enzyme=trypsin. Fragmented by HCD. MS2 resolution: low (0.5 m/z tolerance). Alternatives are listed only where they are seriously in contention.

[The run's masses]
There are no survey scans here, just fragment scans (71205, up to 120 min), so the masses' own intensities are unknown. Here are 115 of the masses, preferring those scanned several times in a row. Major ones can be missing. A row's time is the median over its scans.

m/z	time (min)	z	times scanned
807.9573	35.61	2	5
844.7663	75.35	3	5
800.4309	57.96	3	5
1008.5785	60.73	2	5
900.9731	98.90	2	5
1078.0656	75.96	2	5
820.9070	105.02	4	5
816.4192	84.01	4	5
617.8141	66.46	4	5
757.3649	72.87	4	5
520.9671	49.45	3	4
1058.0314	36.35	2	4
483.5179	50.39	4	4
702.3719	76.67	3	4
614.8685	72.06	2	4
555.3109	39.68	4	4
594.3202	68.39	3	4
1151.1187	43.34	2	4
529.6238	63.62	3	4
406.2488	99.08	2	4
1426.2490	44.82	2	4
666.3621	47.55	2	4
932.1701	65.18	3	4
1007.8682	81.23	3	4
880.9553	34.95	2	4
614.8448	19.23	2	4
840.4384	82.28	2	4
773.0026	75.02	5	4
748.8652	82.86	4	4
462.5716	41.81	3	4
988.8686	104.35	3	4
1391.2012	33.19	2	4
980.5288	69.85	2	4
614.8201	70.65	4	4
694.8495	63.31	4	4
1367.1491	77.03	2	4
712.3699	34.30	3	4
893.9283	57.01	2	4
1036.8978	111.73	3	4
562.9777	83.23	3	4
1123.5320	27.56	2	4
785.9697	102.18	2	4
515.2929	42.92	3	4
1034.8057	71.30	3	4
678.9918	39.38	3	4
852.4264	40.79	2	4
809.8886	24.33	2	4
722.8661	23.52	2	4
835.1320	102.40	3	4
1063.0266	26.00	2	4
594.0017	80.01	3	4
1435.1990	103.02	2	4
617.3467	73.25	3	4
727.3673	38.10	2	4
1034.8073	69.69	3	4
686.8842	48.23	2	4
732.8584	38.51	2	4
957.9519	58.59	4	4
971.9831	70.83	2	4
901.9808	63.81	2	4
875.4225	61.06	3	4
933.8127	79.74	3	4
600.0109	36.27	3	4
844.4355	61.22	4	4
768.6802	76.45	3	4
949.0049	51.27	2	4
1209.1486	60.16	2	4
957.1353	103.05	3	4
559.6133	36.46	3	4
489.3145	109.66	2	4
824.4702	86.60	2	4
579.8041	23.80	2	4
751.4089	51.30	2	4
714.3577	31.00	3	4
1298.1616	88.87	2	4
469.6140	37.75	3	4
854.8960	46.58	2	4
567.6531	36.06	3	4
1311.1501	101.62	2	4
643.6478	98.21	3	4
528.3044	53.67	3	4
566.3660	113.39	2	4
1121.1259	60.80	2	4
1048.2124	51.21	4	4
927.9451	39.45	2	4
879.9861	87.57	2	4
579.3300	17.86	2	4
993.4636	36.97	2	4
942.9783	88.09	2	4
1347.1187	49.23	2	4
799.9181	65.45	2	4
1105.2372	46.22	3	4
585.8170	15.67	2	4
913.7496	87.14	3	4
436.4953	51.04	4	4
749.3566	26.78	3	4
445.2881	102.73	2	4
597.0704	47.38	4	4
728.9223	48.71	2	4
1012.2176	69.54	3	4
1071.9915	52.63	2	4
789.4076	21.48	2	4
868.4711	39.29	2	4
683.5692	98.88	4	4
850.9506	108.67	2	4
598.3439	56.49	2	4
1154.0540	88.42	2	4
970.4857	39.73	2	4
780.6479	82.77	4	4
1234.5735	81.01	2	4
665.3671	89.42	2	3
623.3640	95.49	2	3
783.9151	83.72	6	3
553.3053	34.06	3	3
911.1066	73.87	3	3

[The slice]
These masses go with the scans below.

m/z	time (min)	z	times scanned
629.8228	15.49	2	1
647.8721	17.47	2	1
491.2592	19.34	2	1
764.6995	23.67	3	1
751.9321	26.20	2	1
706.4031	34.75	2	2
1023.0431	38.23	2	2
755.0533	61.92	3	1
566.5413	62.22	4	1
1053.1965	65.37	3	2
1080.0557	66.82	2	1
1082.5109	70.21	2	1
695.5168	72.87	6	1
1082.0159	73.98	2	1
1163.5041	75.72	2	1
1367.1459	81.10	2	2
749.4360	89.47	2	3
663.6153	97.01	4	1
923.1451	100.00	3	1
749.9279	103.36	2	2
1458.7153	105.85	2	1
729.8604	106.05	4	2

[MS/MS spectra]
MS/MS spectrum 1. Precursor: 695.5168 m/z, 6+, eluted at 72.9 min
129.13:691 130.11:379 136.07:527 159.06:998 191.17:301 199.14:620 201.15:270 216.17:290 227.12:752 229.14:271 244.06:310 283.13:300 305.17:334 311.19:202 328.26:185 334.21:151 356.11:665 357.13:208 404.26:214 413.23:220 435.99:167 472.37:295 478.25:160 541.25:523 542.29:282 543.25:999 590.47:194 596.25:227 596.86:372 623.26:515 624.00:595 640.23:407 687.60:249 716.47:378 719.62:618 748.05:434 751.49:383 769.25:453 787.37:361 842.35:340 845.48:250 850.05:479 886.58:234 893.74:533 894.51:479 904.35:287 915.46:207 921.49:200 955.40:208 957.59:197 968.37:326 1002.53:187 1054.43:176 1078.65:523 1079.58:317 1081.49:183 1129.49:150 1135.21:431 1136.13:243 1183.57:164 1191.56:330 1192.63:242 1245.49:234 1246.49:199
Annotated peaks: y3 305.17, y4 404.26, y5 541.25, y6 640.23, y7 787.37, y8 915.46, y9 1002.53, y12 1245.49, y13^2 716.47, y15^2 845.48, b2 229.14, b7 769.25, b16^2 904.35, b17^2 968.37, b19^2 1078.65, b19^3 719.62, b20^2 1135.21, b21^2 1191.56, a2 or y2-NH3 201.15, y12^2 or y6-NH3 623.26, imm Y 136.07, imm W 159.06, y12+i 1246.49
Top hit: IDKPEADPDRVKNELSQYGILPEEWGGESQFVHVSAK
Chance of being right: 0.99

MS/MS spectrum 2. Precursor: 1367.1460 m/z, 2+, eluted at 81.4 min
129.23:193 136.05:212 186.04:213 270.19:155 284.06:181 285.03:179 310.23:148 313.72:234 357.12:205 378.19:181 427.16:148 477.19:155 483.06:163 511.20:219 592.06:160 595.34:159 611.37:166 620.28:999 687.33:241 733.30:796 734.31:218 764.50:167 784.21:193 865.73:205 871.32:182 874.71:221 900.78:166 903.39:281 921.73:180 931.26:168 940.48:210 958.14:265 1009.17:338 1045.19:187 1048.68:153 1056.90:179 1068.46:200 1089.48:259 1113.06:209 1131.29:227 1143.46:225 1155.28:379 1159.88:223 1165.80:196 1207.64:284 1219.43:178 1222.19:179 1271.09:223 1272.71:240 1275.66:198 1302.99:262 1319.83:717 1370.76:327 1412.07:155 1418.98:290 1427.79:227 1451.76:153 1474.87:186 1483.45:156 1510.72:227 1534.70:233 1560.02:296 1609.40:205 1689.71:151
Annotated peaks: y4 378.19, b5 483.06, b6 620.28, b7 733.30, b12 1272.71, b24^2 1222.19, y1-H2O 129.23, y6-NH3 611.37, b14-NH3 1427.79, a9 903.39, y9 or b9 931.26, y17 or b17 1689.71, imm Y 136.05, b7+i 734.31
Top hit: (pyro)-QAQDGHLPTLDLTASTGISDTSYSGSK
Chance of being right: 0.90

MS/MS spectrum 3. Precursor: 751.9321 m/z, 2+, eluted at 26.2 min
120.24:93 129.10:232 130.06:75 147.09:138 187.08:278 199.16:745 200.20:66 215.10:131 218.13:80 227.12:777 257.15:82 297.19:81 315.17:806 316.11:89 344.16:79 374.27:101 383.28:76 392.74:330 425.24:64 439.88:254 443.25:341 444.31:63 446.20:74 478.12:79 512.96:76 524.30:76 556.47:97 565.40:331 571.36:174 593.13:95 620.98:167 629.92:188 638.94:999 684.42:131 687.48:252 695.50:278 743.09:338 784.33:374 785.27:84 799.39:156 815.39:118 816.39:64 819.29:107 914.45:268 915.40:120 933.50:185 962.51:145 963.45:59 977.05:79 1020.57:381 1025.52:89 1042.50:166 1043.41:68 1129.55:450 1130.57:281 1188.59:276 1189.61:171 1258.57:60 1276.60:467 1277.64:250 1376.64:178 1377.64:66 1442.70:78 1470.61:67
Annotated peaks: y1 147.09, y2 218.13, y3 315.17, y4 443.25, y5 571.36, y6 684.42, y7 799.39, y8 914.45, y9 1042.50, y10 1129.55, y10^2 565.40, y11 1276.60, y11^2 638.94, y12^2 695.50, b2 227.12, b3 374.27, b7 819.29, b10 1188.59, y1-H2O 129.10, y3-H2O 297.19, y4-H2O 425.24, y9-NH3 1025.52, y9-H2O^2 512.96, y10-H2O^2 556.47, y11-H2O 1258.57, y11-H2O^2 629.92, a2 199.16, precursor-H2O^2 743.09, y4+i 444.31, y10+i 1130.57, b10+i 1189.61, y11+i 1277.64
Top hit: LLFSQDDIKKPAK
Chance of being right: 0.99

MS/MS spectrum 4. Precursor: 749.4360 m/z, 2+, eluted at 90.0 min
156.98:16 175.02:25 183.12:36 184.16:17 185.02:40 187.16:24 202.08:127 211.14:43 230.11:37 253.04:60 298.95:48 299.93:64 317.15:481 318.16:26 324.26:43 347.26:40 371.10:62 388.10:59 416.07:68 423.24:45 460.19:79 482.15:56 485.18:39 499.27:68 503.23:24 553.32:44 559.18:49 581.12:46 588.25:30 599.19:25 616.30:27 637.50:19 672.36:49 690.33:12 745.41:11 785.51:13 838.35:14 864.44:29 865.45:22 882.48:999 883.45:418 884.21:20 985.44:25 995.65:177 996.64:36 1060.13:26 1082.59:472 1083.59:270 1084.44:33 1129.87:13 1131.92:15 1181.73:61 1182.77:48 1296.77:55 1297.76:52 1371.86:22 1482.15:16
Annotated peaks: y1 175.02, y3 347.26, y4 460.19, y5 559.18, y6 672.36, y8 882.48, y9 995.65, y10 1082.59, y11 1181.73, y12 1296.77, b2 202.08, b3 317.15, b4 416.07, b5 503.23, b6 616.30, y1-H2O 156.98, y8-H2O 864.44, b2-NH3 185.02, b3-H2O 298.95, b3-NH3 299.93, b5-H2O 485.18, b6-NH3 599.19, a4 388.10, a6 588.25, y8+i 883.45, y9+i 996.64, y10+i 1083.59, y11+i 1182.77, y12+i 1297.76
Top hit: SNDVSLPILVLTAR
Chance of being right: 0.99

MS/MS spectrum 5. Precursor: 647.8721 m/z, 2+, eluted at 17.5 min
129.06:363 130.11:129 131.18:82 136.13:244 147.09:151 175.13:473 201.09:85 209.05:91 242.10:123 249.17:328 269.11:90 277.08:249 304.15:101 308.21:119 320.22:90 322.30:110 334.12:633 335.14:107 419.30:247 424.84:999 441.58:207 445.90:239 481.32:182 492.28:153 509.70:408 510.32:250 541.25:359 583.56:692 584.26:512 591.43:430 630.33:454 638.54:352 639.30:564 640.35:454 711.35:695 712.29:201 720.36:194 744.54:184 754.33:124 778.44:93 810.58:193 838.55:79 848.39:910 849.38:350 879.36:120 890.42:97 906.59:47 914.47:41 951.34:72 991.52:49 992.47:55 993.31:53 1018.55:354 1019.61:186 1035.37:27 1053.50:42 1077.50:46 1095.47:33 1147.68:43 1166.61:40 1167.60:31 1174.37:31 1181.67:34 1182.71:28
Annotated peaks: y1 147.09, y4 541.25, y5 640.35, y6 711.35, y7 848.39, y7^2 424.84, y8^2 481.32, y9 1018.55, y9^2 509.70, y10 1181.67, y10^2 591.43, b2 277.08, b3 334.12, b5 584.26, b7 754.33, b9 992.47, y1-H2O 129.06, a2 249.17, a4 or b8-H2O^2 419.30, precursor-H2O^2 639.30, imm Y 136.13, y6+i 712.29, y7+i 849.38, y9+i 1019.61, y10+i 1182.71
Top hit: LYGIHAVTHRK
Chance of being right: 0.99

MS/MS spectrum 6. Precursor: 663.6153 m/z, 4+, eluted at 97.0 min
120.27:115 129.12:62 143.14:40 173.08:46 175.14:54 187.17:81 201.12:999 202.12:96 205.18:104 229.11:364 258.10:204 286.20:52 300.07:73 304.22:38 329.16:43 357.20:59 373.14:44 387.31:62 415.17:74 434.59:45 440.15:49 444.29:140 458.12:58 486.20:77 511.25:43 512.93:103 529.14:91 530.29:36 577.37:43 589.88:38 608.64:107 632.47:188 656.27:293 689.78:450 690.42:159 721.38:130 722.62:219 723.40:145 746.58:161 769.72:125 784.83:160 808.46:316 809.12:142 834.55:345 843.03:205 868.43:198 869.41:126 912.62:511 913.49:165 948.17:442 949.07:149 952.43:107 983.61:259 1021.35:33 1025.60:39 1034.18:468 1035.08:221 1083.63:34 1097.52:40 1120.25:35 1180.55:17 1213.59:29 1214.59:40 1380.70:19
Annotated peaks: no assignments
Top hit: not identified

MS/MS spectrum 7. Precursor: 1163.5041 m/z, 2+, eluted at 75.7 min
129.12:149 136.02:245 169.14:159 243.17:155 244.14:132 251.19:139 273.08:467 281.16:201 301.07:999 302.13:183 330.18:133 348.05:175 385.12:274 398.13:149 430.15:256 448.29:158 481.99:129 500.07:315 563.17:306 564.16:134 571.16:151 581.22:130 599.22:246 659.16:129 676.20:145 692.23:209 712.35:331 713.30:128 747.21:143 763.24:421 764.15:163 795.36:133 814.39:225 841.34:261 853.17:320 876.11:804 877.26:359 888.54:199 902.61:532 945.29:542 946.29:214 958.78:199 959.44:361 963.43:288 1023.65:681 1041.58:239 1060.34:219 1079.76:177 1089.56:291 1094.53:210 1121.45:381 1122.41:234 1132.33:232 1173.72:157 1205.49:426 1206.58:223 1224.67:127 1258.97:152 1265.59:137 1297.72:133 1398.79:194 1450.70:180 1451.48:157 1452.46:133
Annotated peaks: y2 281.16, y10 1121.45, y14 1450.70, b2 301.07, b3 448.29, b4 563.17, b5 692.23, b6 763.24, b8 963.43, b11 1205.49, b15^2 795.36, b17^2 902.61, b19^2 1023.65, b3-H2O 430.15, b8-H2O 945.29, a2 273.08, imm Y 136.02, b4+i 564.16, b6+i 764.15, b8-H2O+i 946.29, y10+i 1122.41, b11+i 1206.58
Top hit: HYFDEALSGGKPGDDDVIEMM
Chance of being right: 0.99

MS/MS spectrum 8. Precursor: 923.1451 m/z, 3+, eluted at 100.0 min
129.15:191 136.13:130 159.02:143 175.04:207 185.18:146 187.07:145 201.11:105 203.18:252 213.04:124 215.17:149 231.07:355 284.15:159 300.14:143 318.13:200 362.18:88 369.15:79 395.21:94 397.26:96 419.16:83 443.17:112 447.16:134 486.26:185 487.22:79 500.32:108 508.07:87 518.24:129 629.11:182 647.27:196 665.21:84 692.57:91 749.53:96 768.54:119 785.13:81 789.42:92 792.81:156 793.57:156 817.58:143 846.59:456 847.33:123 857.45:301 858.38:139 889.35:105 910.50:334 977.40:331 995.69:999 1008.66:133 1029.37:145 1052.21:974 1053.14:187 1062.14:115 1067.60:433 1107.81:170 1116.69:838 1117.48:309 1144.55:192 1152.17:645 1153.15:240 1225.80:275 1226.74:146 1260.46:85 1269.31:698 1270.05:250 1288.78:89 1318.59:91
Annotated peaks: y1 175.04, y11^2 629.11, y13^2 749.53, y13^3 500.32, y14^2 792.81, y15^2 857.45, y17^2 995.69, y18^2 1052.21, y19^2 1116.69, y20^2 1152.17, y20^3 768.54, y21^2 1225.80, y21^3 817.58, y22^2 1269.31, y22^3 846.59, b2 231.07, b3 318.13, b6 665.21, b12^2 692.57, y3-H2O 369.15, b2-H2O 213.04, b3-H2O 300.14, b4-H2O 447.16, b5-H2O 518.24, b6-H2O 647.27, a2 203.18
Top hit: TESFAQ(deam)LFEESLKEIETRPGSIVR
Chance of being right: 0.98

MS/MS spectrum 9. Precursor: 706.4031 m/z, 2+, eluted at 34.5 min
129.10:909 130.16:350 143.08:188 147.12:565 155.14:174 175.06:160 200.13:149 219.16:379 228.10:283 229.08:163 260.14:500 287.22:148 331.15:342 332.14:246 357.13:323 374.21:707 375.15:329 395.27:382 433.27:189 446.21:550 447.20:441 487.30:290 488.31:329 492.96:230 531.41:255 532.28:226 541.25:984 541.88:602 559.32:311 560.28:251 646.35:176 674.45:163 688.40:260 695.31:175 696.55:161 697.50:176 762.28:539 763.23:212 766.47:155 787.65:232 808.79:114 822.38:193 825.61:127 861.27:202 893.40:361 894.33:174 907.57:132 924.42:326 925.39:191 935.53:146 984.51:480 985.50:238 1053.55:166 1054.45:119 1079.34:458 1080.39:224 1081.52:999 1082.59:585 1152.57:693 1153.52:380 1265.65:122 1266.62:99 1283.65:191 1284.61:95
Annotated peaks: y1 147.12, y4 488.31, y5 559.32, y6 646.35, y9 984.51, y9^2 492.96, y10 1081.52, y12 1283.65, b3 331.15, b7 766.47, b9 924.42, b10 1053.55, b12 1265.65, y1-H2O 129.10, y2 or b2 260.14, y10^2 or y5-H2O 541.25, y11 or b11 1152.57, precursor-H2O^2 697.50, b9+i 925.39, y9+i 985.50, b10+i 1054.45, y10+i 1082.59, y12+i 1284.61
Top hit: KMAPPQISAEVLK
Chance of being right: 0.99

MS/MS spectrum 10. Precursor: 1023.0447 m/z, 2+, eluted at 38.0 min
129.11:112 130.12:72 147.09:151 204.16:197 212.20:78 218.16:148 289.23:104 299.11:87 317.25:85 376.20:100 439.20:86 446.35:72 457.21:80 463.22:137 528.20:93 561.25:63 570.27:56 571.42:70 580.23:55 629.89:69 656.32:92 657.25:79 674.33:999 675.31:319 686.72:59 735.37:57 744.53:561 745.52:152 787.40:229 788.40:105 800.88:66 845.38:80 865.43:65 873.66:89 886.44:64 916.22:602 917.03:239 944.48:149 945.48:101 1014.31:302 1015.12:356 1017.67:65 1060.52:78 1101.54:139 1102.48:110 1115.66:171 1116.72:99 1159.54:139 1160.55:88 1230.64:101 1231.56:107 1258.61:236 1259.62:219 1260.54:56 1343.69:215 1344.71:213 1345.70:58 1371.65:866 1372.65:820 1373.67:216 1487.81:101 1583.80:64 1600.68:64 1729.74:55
Annotated peaks: y1 147.09, y2 218.16, y3 289.23, y4 376.20, y5 463.22, y7 674.33, y8 787.40, y9 886.44, y11 1101.54, y18^2 916.22, b5 570.27, b8 845.38, b9 944.48, b11 1159.54, b11^2 580.23, b12 1258.61, b12^2 629.89, b13 1371.65, y1-H2O 129.11, y7-H2O 656.32, a12 1230.64, a13 1343.69, precursor-H2O^2 1014.31, y7+i 675.31, y8+i 788.40, b9+i 945.48, y11+i 1102.48, b11+i 1160.55, b12+i 1259.62, b13+i 1372.65
Top hit: VDAQRGAFVSQVLPNSSAAK
Chance of being right: 0.99

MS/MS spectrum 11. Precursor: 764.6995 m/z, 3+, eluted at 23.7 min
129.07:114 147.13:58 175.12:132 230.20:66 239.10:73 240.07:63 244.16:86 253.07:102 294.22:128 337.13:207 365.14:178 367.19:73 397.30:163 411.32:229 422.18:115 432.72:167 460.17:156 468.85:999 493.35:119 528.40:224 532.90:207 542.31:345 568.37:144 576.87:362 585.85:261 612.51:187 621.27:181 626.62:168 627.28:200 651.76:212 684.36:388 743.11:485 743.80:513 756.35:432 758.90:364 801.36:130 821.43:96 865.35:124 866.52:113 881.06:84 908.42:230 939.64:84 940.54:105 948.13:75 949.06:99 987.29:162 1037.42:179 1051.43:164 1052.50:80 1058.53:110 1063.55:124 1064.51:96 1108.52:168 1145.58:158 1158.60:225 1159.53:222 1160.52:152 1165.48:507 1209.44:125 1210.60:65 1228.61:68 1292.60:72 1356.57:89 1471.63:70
Annotated peaks: y1 147.13, y2 294.22, y7 865.35, y9 1051.43, y11 1209.44, y12 1356.57, y13 1471.63, b6 684.36, b7 821.43, b7^2 411.32, b8^2 468.85, b9^2 542.31, b10^2 585.85, b11^2 621.27, b14^2 743.11, b16^2 881.06, b10-H2O^2 576.87, b11-H2O^2 612.51, a5 528.40, a8 908.42, a1 or y1-H2O 129.07, precursor-H2O^3 758.90, y9+i 1052.50, y11+i 1210.60
Top hit: RQTLGQHDFSAGEGLYTHM(ox)K
Chance of being right: 0.99

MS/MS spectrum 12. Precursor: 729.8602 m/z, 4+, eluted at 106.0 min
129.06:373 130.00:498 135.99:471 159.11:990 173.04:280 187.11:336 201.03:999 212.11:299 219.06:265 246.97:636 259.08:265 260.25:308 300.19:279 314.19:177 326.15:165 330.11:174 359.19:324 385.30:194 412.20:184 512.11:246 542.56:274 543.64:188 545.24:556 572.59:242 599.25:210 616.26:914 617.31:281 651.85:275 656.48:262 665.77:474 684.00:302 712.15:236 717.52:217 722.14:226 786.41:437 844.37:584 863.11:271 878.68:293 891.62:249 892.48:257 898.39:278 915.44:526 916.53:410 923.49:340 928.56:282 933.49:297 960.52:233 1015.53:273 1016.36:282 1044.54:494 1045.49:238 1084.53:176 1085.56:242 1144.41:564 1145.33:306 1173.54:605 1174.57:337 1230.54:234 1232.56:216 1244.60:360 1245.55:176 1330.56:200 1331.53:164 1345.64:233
Annotated peaks: y2 260.25, y3 359.19, y4 545.24, y5 616.26, y7 844.37, y8 915.44, y9 1044.54, y10 1173.54, y11 1244.60, y12 1345.64, b2 246.97, b6^2 330.11, b10 1015.53, b11 1144.41, b11^2 572.59, b12 1330.56, b12^2 665.77, b13^2 722.14, b14^2 786.41, y1-H2O 129.06, y5-NH3 599.25, y8-NH3 898.39, b20-H2O^2 1085.56, a2 219.06, imm W 159.11, y5+i 617.31, y9+i 1045.49, b11+i 1145.33, y10+i 1174.57, y11+i 1245.55, b12+i 1331.53
Top hit: MDPTRGQSAAEWLQTAEEADIAWVLK
Chance of being right: 0.99

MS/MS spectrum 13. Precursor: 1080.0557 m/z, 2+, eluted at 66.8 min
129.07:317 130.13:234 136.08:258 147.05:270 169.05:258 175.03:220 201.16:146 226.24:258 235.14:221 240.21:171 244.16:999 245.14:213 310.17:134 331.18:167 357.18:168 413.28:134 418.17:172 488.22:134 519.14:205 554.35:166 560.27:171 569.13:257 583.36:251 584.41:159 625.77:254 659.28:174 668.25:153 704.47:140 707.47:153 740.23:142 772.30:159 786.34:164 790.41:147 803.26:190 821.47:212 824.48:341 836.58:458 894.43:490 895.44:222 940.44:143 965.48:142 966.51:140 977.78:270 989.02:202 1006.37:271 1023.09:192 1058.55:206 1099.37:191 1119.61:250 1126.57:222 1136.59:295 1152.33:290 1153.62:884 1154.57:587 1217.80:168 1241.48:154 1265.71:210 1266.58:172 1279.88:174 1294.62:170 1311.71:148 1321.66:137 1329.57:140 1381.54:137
Annotated peaks: y1 147.05, y2 244.16, y3 357.18, y4 488.22, y8 1006.37, b5 583.36, b8 894.43, b11 1153.62, b13^2 707.47, b15^2 836.58, b11-NH3 1136.59, a1 or y1-H2O 129.07, imm Y 136.08, b8+i 895.44, b11+i 1154.57
Top hit: RLVITPVDGSDPYEEMIPK
Chance of being right: 0.99

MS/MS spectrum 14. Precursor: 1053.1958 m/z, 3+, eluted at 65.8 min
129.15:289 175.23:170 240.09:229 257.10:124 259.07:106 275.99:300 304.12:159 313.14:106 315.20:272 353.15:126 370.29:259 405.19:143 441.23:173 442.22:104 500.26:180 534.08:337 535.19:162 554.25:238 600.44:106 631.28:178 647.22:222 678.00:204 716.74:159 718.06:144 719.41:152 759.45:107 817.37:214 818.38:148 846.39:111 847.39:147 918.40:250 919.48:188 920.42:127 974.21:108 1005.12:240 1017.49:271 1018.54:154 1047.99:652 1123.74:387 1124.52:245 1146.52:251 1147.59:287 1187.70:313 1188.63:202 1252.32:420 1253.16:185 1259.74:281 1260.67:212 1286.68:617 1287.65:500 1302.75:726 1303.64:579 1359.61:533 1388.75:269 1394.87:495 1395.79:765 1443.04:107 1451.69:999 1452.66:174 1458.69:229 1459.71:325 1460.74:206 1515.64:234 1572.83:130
Annotated peaks: y1 175.23, y2 304.12, y13^2 846.39, y18^2 1123.74, y19^2 1187.70, y20^2 1252.32, y21^2 1302.75, y22^2 1359.61, y23^2 1394.87, y24^2 1451.69, y25^2 1515.64, b2 257.10, b2^2 129.15, b3 370.29, b4 441.23, b5 554.25, b12^2 678.00, b2-NH3 240.09, b3-NH3 353.15
Top hit: KQIALTEQGAQWLEENREQVEMIEER
Chance of being right: 0.99

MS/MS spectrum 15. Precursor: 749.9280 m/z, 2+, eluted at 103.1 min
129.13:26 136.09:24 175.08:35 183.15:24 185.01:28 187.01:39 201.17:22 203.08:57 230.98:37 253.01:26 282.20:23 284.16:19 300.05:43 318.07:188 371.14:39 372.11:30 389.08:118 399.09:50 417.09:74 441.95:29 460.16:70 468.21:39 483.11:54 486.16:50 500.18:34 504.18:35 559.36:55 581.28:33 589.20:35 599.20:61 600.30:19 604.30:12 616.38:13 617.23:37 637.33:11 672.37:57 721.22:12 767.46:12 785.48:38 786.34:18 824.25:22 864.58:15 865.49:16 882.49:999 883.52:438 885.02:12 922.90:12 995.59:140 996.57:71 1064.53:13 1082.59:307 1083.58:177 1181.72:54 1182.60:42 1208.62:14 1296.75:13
Relative to scan 4, this peptide measures about 0.98 Da heavier. Recurring here: scan 4's y4, y5, y6, y8, y9, y10 and y11.
Annotated peaks: y4 460.16, y5 559.36, y6 672.37, y7 785.48, y8 882.49, y8^2 441.95, y9 995.59, y10 1082.59, y11 1181.72, b2 203.08, b3 318.07, b4 417.09, b5 504.18, b6 617.23, y7-H2O 767.46, y8-NH3 865.49, b2-H2O 185.01, b3-H2O 300.05, b4-H2O 399.09, b5-H2O 486.16, b6-H2O 599.20, a4 389.08, a6 589.20, y7+i 786.34, y8+i 883.52, y9+i 996.57, y10+i 1083.58, y11+i 1182.60
Top hit: SN(deam)DVSLPILVLTAR
Chance of being right: 0.98

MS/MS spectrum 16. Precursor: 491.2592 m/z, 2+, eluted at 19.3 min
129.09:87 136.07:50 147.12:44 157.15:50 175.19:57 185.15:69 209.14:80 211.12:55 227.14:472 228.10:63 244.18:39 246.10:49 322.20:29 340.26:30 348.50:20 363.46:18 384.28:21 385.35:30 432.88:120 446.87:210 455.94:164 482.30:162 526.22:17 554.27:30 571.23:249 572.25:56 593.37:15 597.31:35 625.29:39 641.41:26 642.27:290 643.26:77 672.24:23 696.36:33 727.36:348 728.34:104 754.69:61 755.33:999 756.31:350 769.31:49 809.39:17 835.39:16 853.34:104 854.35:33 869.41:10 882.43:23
Annotated peaks: y2 227.14, y3 340.26, y5 526.22, y8^2 455.94, b2 228.10, b5 571.23, b6 642.27, b7 755.33, y2-H2O 209.14, y3-H2O 322.20, b2-NH3 211.12, b5-NH3 554.27, b6-NH3 625.29, a7 727.36, b8^2 or y8-H2O^2 446.87, precursor-H2O^2 482.30, b5+i 572.25, b6+i 643.26, b7+i 756.31
Top hit: ARVEDALHA
Chance of being right: 0.99

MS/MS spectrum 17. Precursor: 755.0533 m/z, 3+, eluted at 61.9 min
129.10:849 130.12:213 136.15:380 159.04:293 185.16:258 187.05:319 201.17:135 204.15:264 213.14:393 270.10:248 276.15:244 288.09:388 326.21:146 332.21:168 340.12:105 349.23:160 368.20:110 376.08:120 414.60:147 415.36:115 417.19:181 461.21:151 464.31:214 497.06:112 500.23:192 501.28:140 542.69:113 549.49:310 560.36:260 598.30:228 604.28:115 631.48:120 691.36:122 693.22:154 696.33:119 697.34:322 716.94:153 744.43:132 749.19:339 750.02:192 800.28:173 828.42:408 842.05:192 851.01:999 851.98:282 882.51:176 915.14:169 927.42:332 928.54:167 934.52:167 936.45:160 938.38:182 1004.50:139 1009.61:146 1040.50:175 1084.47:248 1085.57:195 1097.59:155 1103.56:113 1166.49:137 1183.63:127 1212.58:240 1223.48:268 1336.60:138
Annotated peaks: y2 204.15, y3 332.21, y4 461.21, y5 560.36, y6 697.34, y6^2 349.23, y7 828.42, y8 927.42, y8^2 464.31, y9 1040.50, y10 1097.59, y10^2 549.49, y11 1212.58, y13^3 497.06, y15^2 851.01, y16^2 915.14, y18^3 693.22, y19^3 716.94, b2 187.05, b3 288.09, b8 938.38, b10 1166.49, b11 1223.48, b12 1336.60, y1-H2O 129.10, y15-H2O^2 842.05, b3-H2O 270.10, b4-H2O 417.19, a2 159.04, precursor-H2O^3 749.19, imm Y 136.15, y8+i 928.54
Top hit: DATFKPDYLDGLVMHVEKGK
Chance of being right: 0.99

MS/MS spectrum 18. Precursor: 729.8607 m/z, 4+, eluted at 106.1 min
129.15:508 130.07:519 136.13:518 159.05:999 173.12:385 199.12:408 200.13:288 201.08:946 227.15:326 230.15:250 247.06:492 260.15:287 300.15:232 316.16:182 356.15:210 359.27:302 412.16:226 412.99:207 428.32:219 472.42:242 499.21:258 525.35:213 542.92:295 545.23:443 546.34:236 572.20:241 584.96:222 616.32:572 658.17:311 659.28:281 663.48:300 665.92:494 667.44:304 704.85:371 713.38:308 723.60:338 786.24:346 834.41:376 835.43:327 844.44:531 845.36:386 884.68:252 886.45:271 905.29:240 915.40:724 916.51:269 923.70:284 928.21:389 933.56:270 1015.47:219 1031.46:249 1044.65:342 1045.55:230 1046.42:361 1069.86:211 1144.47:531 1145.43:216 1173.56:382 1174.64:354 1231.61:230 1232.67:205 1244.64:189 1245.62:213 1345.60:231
Same precursor as scan 12 and at about the same time. The peaks in common include that scan's y4, y5, y7, y8, y9, y10, y11 and y12.
Annotated peaks: y2 260.15, y3 359.27, y4 545.23, y5 616.32, y7 844.44, y8 915.40, y9 1044.65, y10 1173.56, y11 1244.64, y12 1345.60, b2 247.06, b6 658.17, b10 1015.47, b11 1144.47, b12^2 665.92, a3 316.16, b7 or b14^2 786.24, imm W 159.05, y8+i 916.51, y9+i 1045.55, b11+i 1145.43, y10+i 1174.64
Top hit: MDPTRGQSAAEWLQTAEEADIAWVLK
Chance of being right: 0.99

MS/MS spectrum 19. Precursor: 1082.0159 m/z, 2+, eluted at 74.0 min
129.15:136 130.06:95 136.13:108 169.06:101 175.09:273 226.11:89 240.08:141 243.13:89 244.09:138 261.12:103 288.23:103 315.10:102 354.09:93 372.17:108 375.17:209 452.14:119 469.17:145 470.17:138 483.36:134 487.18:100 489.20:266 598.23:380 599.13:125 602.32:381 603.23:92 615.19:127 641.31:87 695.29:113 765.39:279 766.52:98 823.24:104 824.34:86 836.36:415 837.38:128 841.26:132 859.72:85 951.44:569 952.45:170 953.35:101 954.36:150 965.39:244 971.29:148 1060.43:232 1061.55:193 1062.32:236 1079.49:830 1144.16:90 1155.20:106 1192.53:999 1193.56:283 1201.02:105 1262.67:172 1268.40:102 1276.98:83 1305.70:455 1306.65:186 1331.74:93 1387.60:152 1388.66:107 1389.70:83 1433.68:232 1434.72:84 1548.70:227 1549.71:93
Annotated peaks: y1 175.09, y2 288.23, y3 375.17, y4 489.20, y5 602.32, y6 765.39, y7 836.36, y8 951.44, y9 1079.49, y10 1192.53, y11 1305.70, y12 1433.68, y13 1548.70, b3 244.09, b4 372.17, b6 615.19, b9 971.29, b3-H2O 226.11, b4-H2O 354.09, b5-NH3 469.17, b6-NH3 598.23, b8-NH3 841.26, b9-NH3 954.36, imm Y 136.13, b6-NH3+i 599.13, y5+i 603.23, y6+i 766.52, y7+i 837.38, y8+i 952.45, y10+i 1193.56, y11+i 1306.65, y12+i 1434.72, y13+i 1549.71
Top hit: GGEQNEDQLLQDAYLNSLR
Chance of being right: 0.99

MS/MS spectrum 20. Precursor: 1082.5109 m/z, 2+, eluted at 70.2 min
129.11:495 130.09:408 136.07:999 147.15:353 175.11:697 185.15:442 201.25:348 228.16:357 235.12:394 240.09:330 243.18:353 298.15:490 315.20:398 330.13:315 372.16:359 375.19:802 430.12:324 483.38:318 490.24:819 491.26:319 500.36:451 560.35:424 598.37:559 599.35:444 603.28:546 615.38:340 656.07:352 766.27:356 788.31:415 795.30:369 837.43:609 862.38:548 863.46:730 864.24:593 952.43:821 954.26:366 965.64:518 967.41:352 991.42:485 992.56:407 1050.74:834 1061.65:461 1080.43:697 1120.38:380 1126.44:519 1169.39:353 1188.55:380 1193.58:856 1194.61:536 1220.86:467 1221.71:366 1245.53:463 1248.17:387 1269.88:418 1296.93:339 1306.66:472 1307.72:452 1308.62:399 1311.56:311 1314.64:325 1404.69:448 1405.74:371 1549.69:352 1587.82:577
Against scan 19, this peptide measures about 0.99 Da heavier. The peaks in common include scan 19's b4, y1 and y3.
Annotated peaks: y1 175.11, y3 375.19, y4 490.24, y5 603.28, y6 766.27, y7 837.43, y8 952.43, y9 1080.43, y10 1193.58, y11 1306.66, y13 1549.69, b4 372.16, imm Y 136.07, y4+i 491.26, y10+i 1194.61, y11+i 1307.72
Top hit: GGEQNEDQLLQDAYLN(deam)SLR
Chance of being right: 0.98

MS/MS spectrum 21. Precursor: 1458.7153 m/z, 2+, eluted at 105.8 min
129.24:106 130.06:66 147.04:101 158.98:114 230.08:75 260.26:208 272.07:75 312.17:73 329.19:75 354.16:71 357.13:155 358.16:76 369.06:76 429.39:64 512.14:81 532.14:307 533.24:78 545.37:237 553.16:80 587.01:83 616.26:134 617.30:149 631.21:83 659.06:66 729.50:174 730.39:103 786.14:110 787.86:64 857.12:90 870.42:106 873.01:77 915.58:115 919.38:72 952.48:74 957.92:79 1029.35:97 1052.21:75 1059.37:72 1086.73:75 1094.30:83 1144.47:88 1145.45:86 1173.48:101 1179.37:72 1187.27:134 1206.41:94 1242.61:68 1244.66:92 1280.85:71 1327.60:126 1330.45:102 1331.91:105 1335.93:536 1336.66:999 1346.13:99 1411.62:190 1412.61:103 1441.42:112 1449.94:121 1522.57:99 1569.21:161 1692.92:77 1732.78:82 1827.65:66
Same neutral mass as scan 18, at another charge and at about the same time. Shared peaks include that scan's b11, y2, y4, y5, y8, y10 and y11.
Annotated peaks: y1 147.04, y2 260.26, y4 545.37, y5 616.26, y6 729.50, y8 915.58, y10 1173.48, y11 1244.66, y24^2 1335.93, b7 786.14, b11 1144.47, b12 1330.45, y12-H2O 1327.60, b2-NH3 230.08, precursor-H2O^2 1449.94, imm W 158.98, y6+i 730.39
Top hit: MDPTRGQSAAEWLQTAEEADIAWVLK
Chance of being right: 0.99

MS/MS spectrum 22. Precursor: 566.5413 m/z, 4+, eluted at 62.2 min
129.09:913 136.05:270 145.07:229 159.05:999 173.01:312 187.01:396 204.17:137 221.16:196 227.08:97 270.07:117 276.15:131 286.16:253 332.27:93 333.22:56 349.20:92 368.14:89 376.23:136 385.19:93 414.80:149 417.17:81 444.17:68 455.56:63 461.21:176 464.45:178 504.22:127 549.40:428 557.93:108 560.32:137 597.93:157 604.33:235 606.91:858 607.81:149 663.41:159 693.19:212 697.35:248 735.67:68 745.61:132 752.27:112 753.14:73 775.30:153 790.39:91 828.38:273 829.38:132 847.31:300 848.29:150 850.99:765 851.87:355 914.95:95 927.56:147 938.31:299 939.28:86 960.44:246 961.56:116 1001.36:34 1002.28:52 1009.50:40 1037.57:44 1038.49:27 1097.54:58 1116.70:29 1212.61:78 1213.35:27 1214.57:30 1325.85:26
The same neutral mass as scan 17, in a different charge state and at about the same time. Shared peaks include that scan's y8, y8^2, y10, y10^2, y11, y15^2, y16^2 and y18^3.
Annotated peaks: y2 204.17, y3 332.27, y4 461.21, y5 560.32, y6 697.35, y6^2 349.20, y7 828.38, y7^2 414.80, y8 927.56, y8^2 464.45, y10 1097.54, y10^2 549.40, y11 1212.61, y11^2 606.91, y12 1325.85, y12^2 663.41, y15^2 850.99, y16^2 914.95, y18^3 693.19, b2 187.01, b7 775.30, b8 938.31, y1-H2O 129.09, y4-NH3 444.17, y11-H2O^2 597.93, b3-H2O 270.07, b4-H2O 417.17, a2 159.05, imm Y 136.05, y7+i 829.38, b8+i 939.28
Top hit: DATFKPDYLDGLVMHVEKGK
Chance of being right: 0.99

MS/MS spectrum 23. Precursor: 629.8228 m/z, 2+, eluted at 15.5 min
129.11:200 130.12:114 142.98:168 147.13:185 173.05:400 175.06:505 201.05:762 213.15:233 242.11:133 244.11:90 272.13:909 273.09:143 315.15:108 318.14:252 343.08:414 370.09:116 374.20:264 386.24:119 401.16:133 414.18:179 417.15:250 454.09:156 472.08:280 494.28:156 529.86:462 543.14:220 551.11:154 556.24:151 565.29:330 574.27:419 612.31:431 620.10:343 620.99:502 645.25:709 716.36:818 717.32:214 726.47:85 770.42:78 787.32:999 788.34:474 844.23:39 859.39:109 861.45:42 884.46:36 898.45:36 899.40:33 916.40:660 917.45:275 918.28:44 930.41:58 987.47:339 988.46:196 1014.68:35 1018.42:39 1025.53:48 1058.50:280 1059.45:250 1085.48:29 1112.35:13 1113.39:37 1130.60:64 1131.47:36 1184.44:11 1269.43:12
Annotated peaks: y1 147.13, y3 374.20, y5 574.27, y6 645.25, y7 716.36, y8 787.32, y9 916.40, y10 987.47, y10^2 494.28, y11 1058.50, y11^2 529.86, b2 201.05, b3 272.13, b4 343.08, b5 472.08, b6 543.14, b12 1112.35, y1-H2O 129.11, y5-H2O 556.24, y8-NH3 770.42, y9-H2O 898.45, b5-H2O 454.09, a2 173.05, a3 244.11, a4 315.15, precursor-H2O^2 620.99, y7+i 717.32, y8+i 788.34, y9+i 917.45, y10+i 988.46
Top hit: AEAAEAAAAEARK
Chance of being right: 0.99

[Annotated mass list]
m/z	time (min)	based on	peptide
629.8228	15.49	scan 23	AEAAEAAAAEARK
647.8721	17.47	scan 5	LYGIHAVTHRK
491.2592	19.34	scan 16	ARVEDALHA
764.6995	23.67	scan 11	RQTLGQHDFSAGEGLYTHM(ox)K
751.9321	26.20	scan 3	LLFSQDDIKKPAK
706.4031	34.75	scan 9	KMAPPQISAEVLK
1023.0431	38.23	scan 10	VDAQRGAFVSQVLPNSSAAK
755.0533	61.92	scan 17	DATFKPDYLDGLVMHVEKGK
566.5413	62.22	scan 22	DATFKPDYLDGLVMHVEKGK
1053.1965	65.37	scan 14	KQIALTEQGAQWLEENREQVEMIEER
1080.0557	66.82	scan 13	RLVITPVDGSDPYEEMIPK
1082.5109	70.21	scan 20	GGEQNEDQLLQDAYLN(deam)SLR
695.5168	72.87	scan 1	IDKPEADPDRVKNELSQYGILPEEWGGESQFVHVSAK
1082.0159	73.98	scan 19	GGEQNEDQLLQDAYLNSLR
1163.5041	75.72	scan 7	HYFDEALSGGKPGDDDVIEMM
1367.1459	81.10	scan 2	(pyro)-QAQDGHLPTLDLTASTGISDTSYSGSK
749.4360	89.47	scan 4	SNDVSLPILVLTAR
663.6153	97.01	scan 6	unknown
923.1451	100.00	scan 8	TESFAQ(deam)LFEESLKEIETRPGSIVR
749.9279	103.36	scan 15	SN(deam)DVSLPILVLTAR
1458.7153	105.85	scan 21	MDPTRGQSAAEWLQTAEEADIAWVLK
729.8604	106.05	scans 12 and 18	MDPTRGQSAAEWLQTAEEADIAWVLK